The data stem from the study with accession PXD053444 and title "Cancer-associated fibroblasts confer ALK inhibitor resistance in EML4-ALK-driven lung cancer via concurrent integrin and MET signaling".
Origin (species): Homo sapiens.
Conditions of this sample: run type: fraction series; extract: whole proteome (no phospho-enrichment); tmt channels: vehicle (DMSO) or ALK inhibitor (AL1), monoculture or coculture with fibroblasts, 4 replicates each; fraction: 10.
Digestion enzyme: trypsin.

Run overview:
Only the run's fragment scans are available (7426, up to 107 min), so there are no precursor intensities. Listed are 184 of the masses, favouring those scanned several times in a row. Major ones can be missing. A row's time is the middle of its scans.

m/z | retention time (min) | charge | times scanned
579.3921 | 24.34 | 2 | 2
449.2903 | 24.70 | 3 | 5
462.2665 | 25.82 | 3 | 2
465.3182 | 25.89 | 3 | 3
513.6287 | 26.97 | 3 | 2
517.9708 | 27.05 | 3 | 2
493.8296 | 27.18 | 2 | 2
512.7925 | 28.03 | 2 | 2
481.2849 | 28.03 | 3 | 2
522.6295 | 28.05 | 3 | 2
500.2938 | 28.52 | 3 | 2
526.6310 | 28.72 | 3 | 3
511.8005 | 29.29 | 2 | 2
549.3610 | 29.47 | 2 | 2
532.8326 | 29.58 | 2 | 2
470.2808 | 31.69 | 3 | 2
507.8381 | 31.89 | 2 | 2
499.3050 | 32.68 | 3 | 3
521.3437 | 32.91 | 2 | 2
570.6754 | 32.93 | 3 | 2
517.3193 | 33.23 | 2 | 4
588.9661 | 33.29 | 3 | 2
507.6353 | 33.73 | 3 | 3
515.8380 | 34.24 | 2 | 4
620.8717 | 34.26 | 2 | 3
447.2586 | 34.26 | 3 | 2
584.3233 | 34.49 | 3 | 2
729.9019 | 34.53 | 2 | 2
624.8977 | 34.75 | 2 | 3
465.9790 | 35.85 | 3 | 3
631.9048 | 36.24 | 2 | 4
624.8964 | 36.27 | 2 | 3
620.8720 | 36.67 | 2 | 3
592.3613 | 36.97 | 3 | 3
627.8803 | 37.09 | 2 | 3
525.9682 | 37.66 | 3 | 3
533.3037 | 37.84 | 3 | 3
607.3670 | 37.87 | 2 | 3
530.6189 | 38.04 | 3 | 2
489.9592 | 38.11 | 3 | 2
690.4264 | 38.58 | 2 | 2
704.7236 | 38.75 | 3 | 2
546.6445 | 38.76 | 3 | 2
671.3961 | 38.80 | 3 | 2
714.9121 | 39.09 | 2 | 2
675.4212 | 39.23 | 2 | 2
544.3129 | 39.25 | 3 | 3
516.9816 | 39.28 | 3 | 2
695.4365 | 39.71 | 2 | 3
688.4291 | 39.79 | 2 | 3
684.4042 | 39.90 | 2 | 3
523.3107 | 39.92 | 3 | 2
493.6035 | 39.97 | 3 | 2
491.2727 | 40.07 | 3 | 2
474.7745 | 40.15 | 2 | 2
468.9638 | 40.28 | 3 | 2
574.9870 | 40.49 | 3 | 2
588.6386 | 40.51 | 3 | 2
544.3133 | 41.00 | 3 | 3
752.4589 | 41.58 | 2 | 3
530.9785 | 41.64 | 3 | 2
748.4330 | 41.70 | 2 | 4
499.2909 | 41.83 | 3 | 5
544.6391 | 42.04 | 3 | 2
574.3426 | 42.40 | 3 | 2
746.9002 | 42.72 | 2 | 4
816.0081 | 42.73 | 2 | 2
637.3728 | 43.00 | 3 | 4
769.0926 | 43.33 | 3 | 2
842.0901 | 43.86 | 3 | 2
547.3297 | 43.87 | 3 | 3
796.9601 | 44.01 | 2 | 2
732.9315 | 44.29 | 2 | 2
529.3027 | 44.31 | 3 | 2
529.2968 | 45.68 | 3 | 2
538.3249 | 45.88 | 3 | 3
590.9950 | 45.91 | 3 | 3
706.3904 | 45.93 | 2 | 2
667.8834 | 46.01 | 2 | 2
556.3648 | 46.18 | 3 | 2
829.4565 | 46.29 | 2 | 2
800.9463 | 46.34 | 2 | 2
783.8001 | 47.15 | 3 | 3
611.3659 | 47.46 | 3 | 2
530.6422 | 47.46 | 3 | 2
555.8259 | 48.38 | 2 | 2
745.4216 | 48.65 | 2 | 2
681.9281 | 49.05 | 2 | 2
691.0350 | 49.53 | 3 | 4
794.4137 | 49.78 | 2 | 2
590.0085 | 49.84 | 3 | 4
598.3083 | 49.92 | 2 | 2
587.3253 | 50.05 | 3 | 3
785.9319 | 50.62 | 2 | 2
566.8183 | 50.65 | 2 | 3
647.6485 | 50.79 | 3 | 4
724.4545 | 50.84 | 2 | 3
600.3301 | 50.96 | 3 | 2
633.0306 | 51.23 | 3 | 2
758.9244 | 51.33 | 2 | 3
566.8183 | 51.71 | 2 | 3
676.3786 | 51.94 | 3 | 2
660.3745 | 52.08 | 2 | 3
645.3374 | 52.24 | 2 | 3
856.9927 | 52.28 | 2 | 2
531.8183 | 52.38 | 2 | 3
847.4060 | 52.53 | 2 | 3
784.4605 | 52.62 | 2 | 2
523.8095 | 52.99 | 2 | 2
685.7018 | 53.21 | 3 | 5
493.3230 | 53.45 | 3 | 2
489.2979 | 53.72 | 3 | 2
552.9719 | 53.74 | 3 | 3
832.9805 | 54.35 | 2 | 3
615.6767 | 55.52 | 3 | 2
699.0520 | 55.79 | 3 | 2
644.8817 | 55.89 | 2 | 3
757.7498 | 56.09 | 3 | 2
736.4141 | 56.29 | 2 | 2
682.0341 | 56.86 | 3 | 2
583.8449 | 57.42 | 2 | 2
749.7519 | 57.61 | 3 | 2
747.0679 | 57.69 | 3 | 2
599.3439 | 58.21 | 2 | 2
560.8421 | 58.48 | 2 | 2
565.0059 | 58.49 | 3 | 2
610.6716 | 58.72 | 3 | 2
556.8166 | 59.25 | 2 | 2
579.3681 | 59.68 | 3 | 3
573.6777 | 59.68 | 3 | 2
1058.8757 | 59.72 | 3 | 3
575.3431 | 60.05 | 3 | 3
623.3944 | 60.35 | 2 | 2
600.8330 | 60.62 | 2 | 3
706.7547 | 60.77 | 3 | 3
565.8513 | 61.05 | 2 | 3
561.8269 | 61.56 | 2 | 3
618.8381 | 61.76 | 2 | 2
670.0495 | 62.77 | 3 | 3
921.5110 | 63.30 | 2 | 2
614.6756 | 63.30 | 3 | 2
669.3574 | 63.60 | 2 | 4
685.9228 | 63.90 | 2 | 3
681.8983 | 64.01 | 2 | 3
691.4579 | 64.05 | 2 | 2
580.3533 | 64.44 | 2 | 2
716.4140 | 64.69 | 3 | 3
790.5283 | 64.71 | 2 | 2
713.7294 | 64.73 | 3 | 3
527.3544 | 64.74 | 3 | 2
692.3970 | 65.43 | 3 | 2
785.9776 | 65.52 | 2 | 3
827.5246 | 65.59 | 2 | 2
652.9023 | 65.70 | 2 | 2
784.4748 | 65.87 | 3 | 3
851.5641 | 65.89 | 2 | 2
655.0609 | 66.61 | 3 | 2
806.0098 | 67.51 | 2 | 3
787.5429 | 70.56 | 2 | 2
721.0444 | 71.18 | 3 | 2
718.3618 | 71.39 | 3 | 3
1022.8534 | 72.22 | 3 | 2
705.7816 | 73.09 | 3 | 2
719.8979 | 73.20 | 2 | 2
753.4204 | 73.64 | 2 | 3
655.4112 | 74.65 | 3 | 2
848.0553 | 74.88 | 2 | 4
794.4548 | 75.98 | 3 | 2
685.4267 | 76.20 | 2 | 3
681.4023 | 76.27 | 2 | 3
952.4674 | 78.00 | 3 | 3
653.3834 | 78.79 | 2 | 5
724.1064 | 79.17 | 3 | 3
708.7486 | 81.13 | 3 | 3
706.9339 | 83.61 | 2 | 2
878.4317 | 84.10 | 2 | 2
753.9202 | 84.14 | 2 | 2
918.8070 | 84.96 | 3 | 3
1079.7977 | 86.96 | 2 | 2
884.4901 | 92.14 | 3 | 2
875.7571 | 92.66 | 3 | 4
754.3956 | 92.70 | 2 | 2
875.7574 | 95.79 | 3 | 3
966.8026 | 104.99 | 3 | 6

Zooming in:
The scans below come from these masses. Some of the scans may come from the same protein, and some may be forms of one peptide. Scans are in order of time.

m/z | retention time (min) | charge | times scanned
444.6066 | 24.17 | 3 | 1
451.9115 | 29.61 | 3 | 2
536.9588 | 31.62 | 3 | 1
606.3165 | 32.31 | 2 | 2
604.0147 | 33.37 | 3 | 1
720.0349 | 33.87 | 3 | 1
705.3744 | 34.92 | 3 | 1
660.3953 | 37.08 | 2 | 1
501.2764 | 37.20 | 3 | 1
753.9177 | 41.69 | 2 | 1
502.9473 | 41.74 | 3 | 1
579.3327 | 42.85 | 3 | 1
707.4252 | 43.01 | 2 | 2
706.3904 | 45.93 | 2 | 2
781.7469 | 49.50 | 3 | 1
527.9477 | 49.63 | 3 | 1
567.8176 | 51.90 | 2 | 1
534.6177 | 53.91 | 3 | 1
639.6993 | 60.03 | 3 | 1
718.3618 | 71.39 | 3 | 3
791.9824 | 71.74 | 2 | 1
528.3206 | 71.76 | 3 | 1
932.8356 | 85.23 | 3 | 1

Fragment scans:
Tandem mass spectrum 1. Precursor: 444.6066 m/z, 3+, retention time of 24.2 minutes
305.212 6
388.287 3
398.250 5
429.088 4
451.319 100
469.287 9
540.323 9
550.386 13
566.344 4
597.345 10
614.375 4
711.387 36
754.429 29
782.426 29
Annotation: y1 at 451.319 | y2 at 550.386 | b3 at 398.250 | b4 at 469.287 | b5 at 540.323 | b6 at 597.345 | b7 at 711.387 | b8 at 782.426 | a8 at 754.429 | tag ion at 305.212
Candidate sequences:
1) RLQAAGNAVK(+304.21) (0.99)
Source protein: Talin-1 (TLN1, Q9Y490) (or a close relative)

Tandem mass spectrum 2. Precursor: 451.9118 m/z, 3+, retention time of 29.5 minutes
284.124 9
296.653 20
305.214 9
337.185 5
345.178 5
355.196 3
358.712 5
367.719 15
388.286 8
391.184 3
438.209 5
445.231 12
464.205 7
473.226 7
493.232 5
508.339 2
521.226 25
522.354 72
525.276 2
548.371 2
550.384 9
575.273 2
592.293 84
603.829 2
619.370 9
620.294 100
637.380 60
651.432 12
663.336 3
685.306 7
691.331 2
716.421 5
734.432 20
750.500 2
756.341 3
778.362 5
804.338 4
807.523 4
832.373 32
Annotation: y2 at 522.354 | y3 at 637.380 | y4 at 734.432 | y4^2+ at 367.719 | y8^2+ at 603.829 | b3 at 464.205 | b4 at 521.226 | b5 at 620.294 | b7 at 832.373 | y3-H2O at 619.370 | y4-H2O at 716.421 | y4-H2O^2+ at 358.712 | a4 at 493.232 | internal-PDA at 284.124 | internal-C(+57.02)RGV at 473.226 | tag ion at 305.214
Candidate sequences:
1) FC(+57.02)RGVPDAK(+304.21) (0.99)
Source protein: Large ribosomal subunit protein uL16 (RPL10, P27635) (or a close relative)

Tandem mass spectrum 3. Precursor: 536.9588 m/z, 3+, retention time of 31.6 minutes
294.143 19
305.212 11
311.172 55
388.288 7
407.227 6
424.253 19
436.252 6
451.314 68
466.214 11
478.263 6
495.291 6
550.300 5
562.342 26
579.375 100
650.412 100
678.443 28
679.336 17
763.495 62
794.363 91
Annotation: y1 at 451.314 | y2 at 579.375 | y3 at 678.443 | b1 at 436.252 | b2 at 550.300 | b3 at 679.336 | b4 at 794.363 | b5^2+ at 466.214 | tag ion at 305.212
Candidate sequences:
1) (+304.21)-MNEDHVQK(+304.21) (0.99)
Source protein: Serine/threonine-protein kinase RIO3 (RIOK3, O14730)

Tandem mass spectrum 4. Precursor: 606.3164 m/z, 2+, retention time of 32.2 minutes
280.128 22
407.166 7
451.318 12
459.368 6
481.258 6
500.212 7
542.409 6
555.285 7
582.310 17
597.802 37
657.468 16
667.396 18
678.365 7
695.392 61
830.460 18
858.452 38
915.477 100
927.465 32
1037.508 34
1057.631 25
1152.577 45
Annotation: nothing assigned
Candidate sequences: no peptide assigned

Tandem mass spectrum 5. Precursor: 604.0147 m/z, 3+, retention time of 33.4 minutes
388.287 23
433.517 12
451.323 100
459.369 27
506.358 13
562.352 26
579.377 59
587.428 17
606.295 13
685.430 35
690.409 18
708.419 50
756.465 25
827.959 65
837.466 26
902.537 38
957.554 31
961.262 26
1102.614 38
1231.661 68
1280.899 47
Annotation: y1 at 451.323 | y2 at 579.377 | y3 at 708.419 | y4 at 837.466 | b5 at 902.537 | b7 at 1102.614 | b8 at 1231.661 | y2-NH3 at 562.352 | y3-H2O at 690.409 | b3-NH3 at 685.430 | b4-NH3 at 756.465
Candidate sequences:
1) (+304.21)-RLQAEAEEQK(+304.21) (0.99)
Source protein: LIM domain only protein 7 (LMO7, Q8WWI1)

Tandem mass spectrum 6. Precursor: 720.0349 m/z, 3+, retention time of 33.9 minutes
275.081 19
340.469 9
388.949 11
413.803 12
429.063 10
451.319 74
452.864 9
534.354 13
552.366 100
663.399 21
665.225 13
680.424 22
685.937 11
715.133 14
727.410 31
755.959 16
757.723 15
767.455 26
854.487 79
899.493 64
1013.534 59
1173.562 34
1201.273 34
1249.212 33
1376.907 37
Annotation: y1 at 451.319 | y2 at 552.366 | y3 at 680.424 | y4 at 767.455 | y5 at 854.487 | b6 at 727.410 | b8 at 899.493 | b9 at 1013.534 | b10 at 1173.562 | y2-H2O at 534.354 | y3-NH3 at 663.399 | internal-NC(+57.02) at 275.081
Candidate sequences:
1) INRTLETANC(+57.02)MSSQTK(+304.21) (0.99)
Source protein: Carnitine O-palmitoyltransferase 1, liver isoform (CPT1A, P50416)

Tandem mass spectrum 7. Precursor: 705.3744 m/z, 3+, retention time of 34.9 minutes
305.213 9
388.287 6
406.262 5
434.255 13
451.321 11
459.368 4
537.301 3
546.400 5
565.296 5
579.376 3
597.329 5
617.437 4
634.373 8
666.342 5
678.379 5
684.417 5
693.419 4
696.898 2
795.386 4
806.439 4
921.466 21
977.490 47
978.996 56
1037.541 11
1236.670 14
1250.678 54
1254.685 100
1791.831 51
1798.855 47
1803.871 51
Annotation: y1 at 451.321 | y2 at 579.376 | y3 at 693.419 | y7^2+ at 597.329 | b1 at 434.255 | b2 at 565.296 | b3 at 678.379 | b4 at 806.439 | b5 at 921.466 | a1 at 406.262 | a2 at 537.301 | tag ion at 305.213
Candidate sequences:
1) (+304.21)-EMLQDRESQNQK(+304.21) (0.99)
Source protein: LIM domain only protein 7 (LMO7, Q8WWI1)

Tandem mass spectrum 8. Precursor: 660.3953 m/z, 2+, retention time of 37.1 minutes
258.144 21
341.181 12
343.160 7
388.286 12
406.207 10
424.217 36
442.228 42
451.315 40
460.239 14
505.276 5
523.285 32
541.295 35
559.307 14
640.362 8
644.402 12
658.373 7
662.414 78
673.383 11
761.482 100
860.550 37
Annotation: y1 at 451.315 | y3 at 662.414 | y4 at 761.482 | y5 at 860.550 | b3 at 258.144 | b5 at 460.239 | b6 at 559.307 | b7 at 658.373 | y3-H2O at 644.402 | b4-H2O at 341.181 | b5-H2O at 442.228 | b6-H2O at 541.295 | b7-H2O at 640.362
Candidate sequences:
1) SAVTTVVNPK(+304.21) (0.98)
Source protein: Integrin beta-1 (ITGB1, P05556)

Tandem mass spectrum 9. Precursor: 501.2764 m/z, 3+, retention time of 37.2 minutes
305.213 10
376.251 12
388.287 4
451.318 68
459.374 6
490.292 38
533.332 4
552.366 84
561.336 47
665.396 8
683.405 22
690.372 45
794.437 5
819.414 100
Annotation: y1 at 451.318 | y2 at 552.366 | y3 at 683.405 | b1 at 376.251 | b2 at 490.292 | b4 at 690.372 | b5 at 819.414 | y3-H2O at 665.396 | y4-H2O at 794.437 | a3 at 533.332 | tag ion at 305.213
Candidate sequences:
1) (+304.21)-ANAEEMTK(+304.21) (0.99)
Source protein: Histone deacetylase 1 (HDAC1, Q13547)

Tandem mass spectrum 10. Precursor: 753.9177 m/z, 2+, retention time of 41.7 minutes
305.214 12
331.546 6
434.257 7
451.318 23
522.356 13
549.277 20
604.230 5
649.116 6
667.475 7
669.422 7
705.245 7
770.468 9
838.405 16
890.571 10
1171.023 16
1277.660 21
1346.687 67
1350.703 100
Annotation: y1 at 451.318 | y2 at 522.356 | y3 at 669.422 | y4 at 770.468 | b1 at 434.257 | b2 at 549.277 | b5 at 838.405 | tag ion at 305.214
Candidate sequences:
1) (+304.21)-EDSTTFAK(+304.21) (0.99)
Source protein: LIM domain only protein 7 (LMO7, Q8WWI1)

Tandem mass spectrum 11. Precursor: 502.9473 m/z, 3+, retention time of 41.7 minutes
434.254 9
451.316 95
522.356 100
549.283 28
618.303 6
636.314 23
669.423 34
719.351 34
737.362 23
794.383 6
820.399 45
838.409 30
The same neutral mass as scan 10, in a different charge state and at about the same time. The peaks in common include that scan's b1, b2, b5, y1, y2 and y3.
Annotation: y1 at 451.316 | y2 at 522.356 | y3 at 669.423 | b1 at 434.254 | b2 at 549.283 | b3 at 636.314 | b4 at 737.362 | b5 at 838.409 | b3-H2O at 618.303 | b4-H2O at 719.351 | b5-H2O at 820.399
Candidate sequences:
1) (+304.21)-EDSTTFAK(+304.21) (0.99)
Source protein: LIM domain only protein 7 (LMO7, Q8WWI1)

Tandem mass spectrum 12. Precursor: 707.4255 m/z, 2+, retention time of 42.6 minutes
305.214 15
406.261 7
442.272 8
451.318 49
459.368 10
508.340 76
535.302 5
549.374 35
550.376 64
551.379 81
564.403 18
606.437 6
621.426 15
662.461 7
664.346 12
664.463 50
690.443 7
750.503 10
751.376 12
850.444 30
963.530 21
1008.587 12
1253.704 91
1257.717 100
Annotation: y1 at 451.318 | y2 at 564.403 | y4 at 750.503 | y6 at 1008.587 | b1 at 406.261 | b2 at 535.302 | b3 at 664.346 | b4 at 751.376 | b5 at 850.444 | b6 at 963.530 | tag ion at 305.214
Candidate sequences:
1) (+304.21)-TEESVLK(+304.21) (0.99)
Source protein: Polypeptide N-acetylgalactosaminyltransferase 5 (GALNT5, Q7Z7M9)

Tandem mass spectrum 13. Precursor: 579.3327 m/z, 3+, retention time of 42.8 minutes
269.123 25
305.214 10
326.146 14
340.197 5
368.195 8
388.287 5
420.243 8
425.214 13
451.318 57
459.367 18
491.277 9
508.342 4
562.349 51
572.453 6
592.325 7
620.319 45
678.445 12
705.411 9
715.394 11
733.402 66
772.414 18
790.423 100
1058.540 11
Annotation: y1 at 451.318 | y3 at 678.445 | b2 at 491.277 | b3 at 620.319 | b4 at 733.402 | b5 at 790.423 | b8 at 1058.540 | y2-NH3 at 562.349 | b4-H2O at 715.394 | b5-H2O at 772.414 | a3 at 592.325 | a4 at 705.411 | internal-PGN at 269.123 | internal-GPGN at 326.146 | tag ion at 305.214
Candidate sequences:
1) (+304.21)-GEELGPGNVQK(+304.21) (0.99)
Source protein: Mitochondrial carrier homolog 2 (MTCH2, Q9Y6C9)

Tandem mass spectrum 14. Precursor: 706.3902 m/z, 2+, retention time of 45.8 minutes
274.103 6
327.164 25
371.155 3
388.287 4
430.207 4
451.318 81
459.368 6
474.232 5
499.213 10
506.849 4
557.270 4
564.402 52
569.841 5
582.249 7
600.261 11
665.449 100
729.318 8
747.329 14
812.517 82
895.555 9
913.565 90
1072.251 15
Annotation: y1 at 451.318 | y2 at 564.402 | y3 at 665.449 | y4 at 812.517 | y5 at 913.565 | y7^2+ at 569.841 | b3 at 274.103 | b4 at 371.155 | b5 at 499.213 | b6 at 600.261 | b7 at 747.329 | y5-H2O at 895.555 | b6-H2O at 582.249 | b7-H2O at 729.318 | internal-PQT at 327.164 | internal-PQTF at 474.232
Candidate sequences:
1) SGEPQTFTLK(+304.21) (0.99)
Source protein: Integrin beta-1 (ITGB1, P05556)

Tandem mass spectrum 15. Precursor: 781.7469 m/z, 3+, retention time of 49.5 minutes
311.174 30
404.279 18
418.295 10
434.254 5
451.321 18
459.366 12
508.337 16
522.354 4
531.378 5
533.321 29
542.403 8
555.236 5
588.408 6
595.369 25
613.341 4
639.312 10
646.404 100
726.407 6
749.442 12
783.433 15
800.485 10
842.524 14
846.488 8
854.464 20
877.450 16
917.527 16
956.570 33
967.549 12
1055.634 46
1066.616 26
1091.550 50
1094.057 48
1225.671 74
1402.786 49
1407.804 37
Annotation: y1 at 451.321 | y2 at 508.337 | y3 at 595.369 | y4 at 726.407 | y5 at 783.433 | y6 at 854.464 | y7 at 967.549 | y8 at 1066.616 | b1 at 404.279 | b2 at 533.321 | b5 at 877.450 | b8^2+ at 639.312
Candidate sequences:
1) (+304.21)-VESQEREDVLAGMSGK(+304.21) (0.90)
Source protein: DNA topoisomerase 2-beta (TOP2B, Q02880)

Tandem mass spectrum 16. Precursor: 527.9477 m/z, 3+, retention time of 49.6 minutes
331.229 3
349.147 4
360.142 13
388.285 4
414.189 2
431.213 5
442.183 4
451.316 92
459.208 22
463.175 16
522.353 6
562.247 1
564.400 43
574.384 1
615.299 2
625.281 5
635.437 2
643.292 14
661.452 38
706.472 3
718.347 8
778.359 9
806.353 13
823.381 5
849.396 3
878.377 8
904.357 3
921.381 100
Annotation: nothing assigned
Candidate sequences: unknown

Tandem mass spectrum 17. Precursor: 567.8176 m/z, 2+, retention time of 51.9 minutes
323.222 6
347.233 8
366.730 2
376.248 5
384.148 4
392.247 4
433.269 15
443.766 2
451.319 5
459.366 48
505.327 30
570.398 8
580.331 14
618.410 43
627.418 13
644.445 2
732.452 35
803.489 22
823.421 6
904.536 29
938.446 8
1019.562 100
Annotation: b1 at 392.247 | b2 at 505.327 | b3 at 618.410 | b4 at 732.452 | b5 at 803.489 | b6 at 904.536 | b7 at 1019.562
Candidate sequences:
1) (+304.21)-SIINATDP (0.99)
Source protein: Metalloproteinase inhibitor 3 (TIMP3, P35625)

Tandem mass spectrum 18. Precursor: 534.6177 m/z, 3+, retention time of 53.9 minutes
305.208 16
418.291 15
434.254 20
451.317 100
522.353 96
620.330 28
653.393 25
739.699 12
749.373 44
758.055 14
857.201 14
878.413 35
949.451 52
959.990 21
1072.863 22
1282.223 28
Annotation: y1 at 451.317 | y2 at 522.353 | y3 at 653.393 | b1 at 434.254 | b2 at 620.330 | b3 at 749.373 | b4 at 878.413 | b5 at 949.451
Candidate sequences:
1) (+304.21)-EWEEAMAK(+304.21) (0.99)
Source protein: LIM domain only protein 7 (LMO7, Q8WWI1)

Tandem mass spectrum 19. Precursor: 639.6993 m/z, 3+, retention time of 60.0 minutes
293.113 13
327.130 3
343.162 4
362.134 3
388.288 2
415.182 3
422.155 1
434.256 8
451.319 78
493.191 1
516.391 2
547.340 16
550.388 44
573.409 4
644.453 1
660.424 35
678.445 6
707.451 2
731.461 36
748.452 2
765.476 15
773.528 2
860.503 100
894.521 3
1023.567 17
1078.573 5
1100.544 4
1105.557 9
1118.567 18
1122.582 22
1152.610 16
Annotation: y1 at 451.319 | y2 at 550.388 | y3 at 678.445 | y4 at 765.476 | y5 at 894.521 | b1 at 434.256 | b2 at 547.340 | b3 at 660.424 | b4 at 731.461 | b5 at 860.503 | b6 at 1023.567 | b7 at 1152.610 | y4-NH3 at 748.452 | internal-EY at 293.113 | internal-EYE at 422.155 | internal-AEYE at 493.191
Candidate sequences:
1) (+304.21)-EIIAEYESQVK(+304.21) (0.99)
Source protein: SLIT-ROBO Rho GTPase-activating protein 1 (SRGAP1, Q7Z6B7)

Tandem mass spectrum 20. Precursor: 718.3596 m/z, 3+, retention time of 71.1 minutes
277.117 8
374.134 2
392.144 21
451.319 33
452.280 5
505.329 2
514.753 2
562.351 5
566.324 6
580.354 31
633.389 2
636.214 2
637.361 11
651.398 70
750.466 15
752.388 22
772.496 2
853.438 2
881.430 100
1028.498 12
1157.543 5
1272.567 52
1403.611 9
Annotation: y1 at 451.319 | y3 at 651.398 | y4 at 750.466 | b1 at 452.280 | b2 at 566.324 | b3 at 637.361 | b4 at 752.388 | b5 at 881.430 | b6 at 1028.498 | b7 at 1157.543 | b8 at 1272.567 | b9 at 1403.611 | y2-H2O at 562.351 | y3-H2O at 633.389 | a5 at 853.438 | internal-EF at 277.117 | internal-DEF-H2O at 374.134 | internal-DEF at 392.144
Candidate sequences:
1) (+304.21)-FNADEFEDMVAEK(+304.21) (0.99)
Source protein: Large ribosomal subunit protein uL16 (RPL10, P27635)

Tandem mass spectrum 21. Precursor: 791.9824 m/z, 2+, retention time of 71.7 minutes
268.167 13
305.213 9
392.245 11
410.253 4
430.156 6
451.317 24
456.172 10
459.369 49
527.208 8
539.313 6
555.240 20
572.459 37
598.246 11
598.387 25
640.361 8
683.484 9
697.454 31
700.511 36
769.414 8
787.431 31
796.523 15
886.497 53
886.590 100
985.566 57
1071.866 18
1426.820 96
Annotation: y1 at 451.317 | y2 at 598.387 | y3 at 697.454 | y4 at 796.523 | b1 at 392.245 | b2 at 539.313 | b3 at 640.361 | b4 at 787.431 | b5 at 886.497 | b6 at 985.566 | b4-H2O at 769.414 | tag ion at 305.213
Candidate sequences:
1) (+304.21)-SFTFVVFK(+304.21) (0.90)
Source protein: Carnitine O-palmitoyltransferase 1, liver isoform (CPT1A, P50416)

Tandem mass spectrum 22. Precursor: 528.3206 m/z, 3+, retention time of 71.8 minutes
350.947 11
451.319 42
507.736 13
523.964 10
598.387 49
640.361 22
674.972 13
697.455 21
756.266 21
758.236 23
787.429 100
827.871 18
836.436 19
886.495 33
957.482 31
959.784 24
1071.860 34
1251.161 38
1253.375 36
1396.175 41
The same neutral mass as scan 21, in a different charge state and at about the same time. The peaks in common include that scan's b3, b4, b5, y1, y2 and y3.
Annotation: y1 at 451.319 | y2 at 598.387 | y3 at 697.455 | b3 at 640.361 | b4 at 787.429 | b5 at 886.495
Candidate sequences:
1) (+304.21)-SFTFVVFK(+304.21) (0.99)
Source protein: Carnitine O-palmitoyltransferase 1, liver isoform (CPT1A, P50416)

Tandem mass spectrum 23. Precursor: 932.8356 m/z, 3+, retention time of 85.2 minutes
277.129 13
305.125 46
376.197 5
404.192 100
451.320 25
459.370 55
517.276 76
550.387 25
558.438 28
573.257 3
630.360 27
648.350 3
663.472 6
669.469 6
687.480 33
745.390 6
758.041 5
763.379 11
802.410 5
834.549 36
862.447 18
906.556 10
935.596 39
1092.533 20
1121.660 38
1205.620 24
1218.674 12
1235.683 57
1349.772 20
Annotation: y1 at 451.320 | y2 at 550.387 | y3 at 663.472 | y5 at 906.556 | b3 at 648.350 | b4 at 763.379 | b5 at 862.447 | b7 at 1092.533 | b8 at 1205.620
Candidate sequences:
1) (+304.21)-DDLDVTELTNEDLLDQLVK(+304.21) (0.99)
Source protein: Lamina-associated polypeptide 2, isoform alpha (TMPO, P42166)

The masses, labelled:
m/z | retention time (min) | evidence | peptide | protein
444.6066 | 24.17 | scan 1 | RLQAAGNAVK(+304.21) | TLN1 (or a close relative)
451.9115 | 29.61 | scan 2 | FC(+57.02)RGVPDAK(+304.21) | RPL10 (or a close relative)
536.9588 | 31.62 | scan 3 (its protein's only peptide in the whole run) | (+304.21)-MNEDHVQK(+304.21) | RIOK3 (rests on one peptide)
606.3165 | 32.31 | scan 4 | unknown | -
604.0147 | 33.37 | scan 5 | (+304.21)-RLQAEAEEQK(+304.21) | LMO7
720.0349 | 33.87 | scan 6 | INRTLETANC(+57.02)MSSQTK(+304.21) | CPT1A
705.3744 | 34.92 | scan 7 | (+304.21)-EMLQDRESQNQK(+304.21) | LMO7
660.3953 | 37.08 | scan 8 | SAVTTVVNPK(+304.21) | ITGB1
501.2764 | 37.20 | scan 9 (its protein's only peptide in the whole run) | (+304.21)-ANAEEMTK(+304.21) | HDAC1 (rests on one peptide)
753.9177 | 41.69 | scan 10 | (+304.21)-EDSTTFAK(+304.21) | LMO7
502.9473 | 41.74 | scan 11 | (+304.21)-EDSTTFAK(+304.21) | LMO7
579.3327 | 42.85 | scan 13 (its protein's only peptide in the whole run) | (+304.21)-GEELGPGNVQK(+304.21) | MTCH2 (rests on one peptide)
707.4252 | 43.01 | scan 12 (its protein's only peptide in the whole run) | (+304.21)-TEESVLK(+304.21) | GALNT5 (rests on one peptide)
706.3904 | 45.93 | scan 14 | SGEPQTFTLK(+304.21) | ITGB1
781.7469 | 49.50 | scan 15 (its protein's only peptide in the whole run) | (+304.21)-VESQEREDVLAGMSGK(+304.21) | TOP2B (rests on one peptide)
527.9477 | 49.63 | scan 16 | unknown | -
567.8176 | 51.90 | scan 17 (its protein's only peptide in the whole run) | (+304.21)-SIINATDP | TIMP3 (rests on one peptide)
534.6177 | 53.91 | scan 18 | (+304.21)-EWEEAMAK(+304.21) | LMO7
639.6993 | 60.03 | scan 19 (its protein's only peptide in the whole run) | (+304.21)-EIIAEYESQVK(+304.21) | SRGAP1 (rests on one peptide)
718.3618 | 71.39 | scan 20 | (+304.21)-FNADEFEDMVAEK(+304.21) | RPL10
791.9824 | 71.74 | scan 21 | (+304.21)-SFTFVVFK(+304.21) | CPT1A
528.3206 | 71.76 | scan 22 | (+304.21)-SFTFVVFK(+304.21) | CPT1A
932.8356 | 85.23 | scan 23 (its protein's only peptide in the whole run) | (+304.21)-DDLDVTELTNEDLLDQLVK(+304.21) | TMPO (rests on one peptide)

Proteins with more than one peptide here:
- Scans 2 and 20: 2 peptides of Large ribosomal subunit protein uL16 (RPL10, P27635). These scans cover residues 22-30 and 176-188 of its 214 residues. 1 of the peptides could also come from a close relative.
- Scans 5, 7, 10, 11 and 18: 4 peptides of LIM domain only protein 7 (LMO7, Q8WWI1). These scans cover residues 783-794, 845-852, 1103-1110 and 1362-1371 of its 1683 residues.
- Scans 6, 21 and 22: 2 peptides of Carnitine O-palmitoyltransferase 1, liver isoform (CPT1A, P50416). These scans cover residues 87-102 and 456-463 of its 773 residues.
- Scans 8 and 14: 2 peptides of Integrin beta-1 (ITGB1, P05556). These scans cover residues 125-134 and 785-794 of its 798 residues.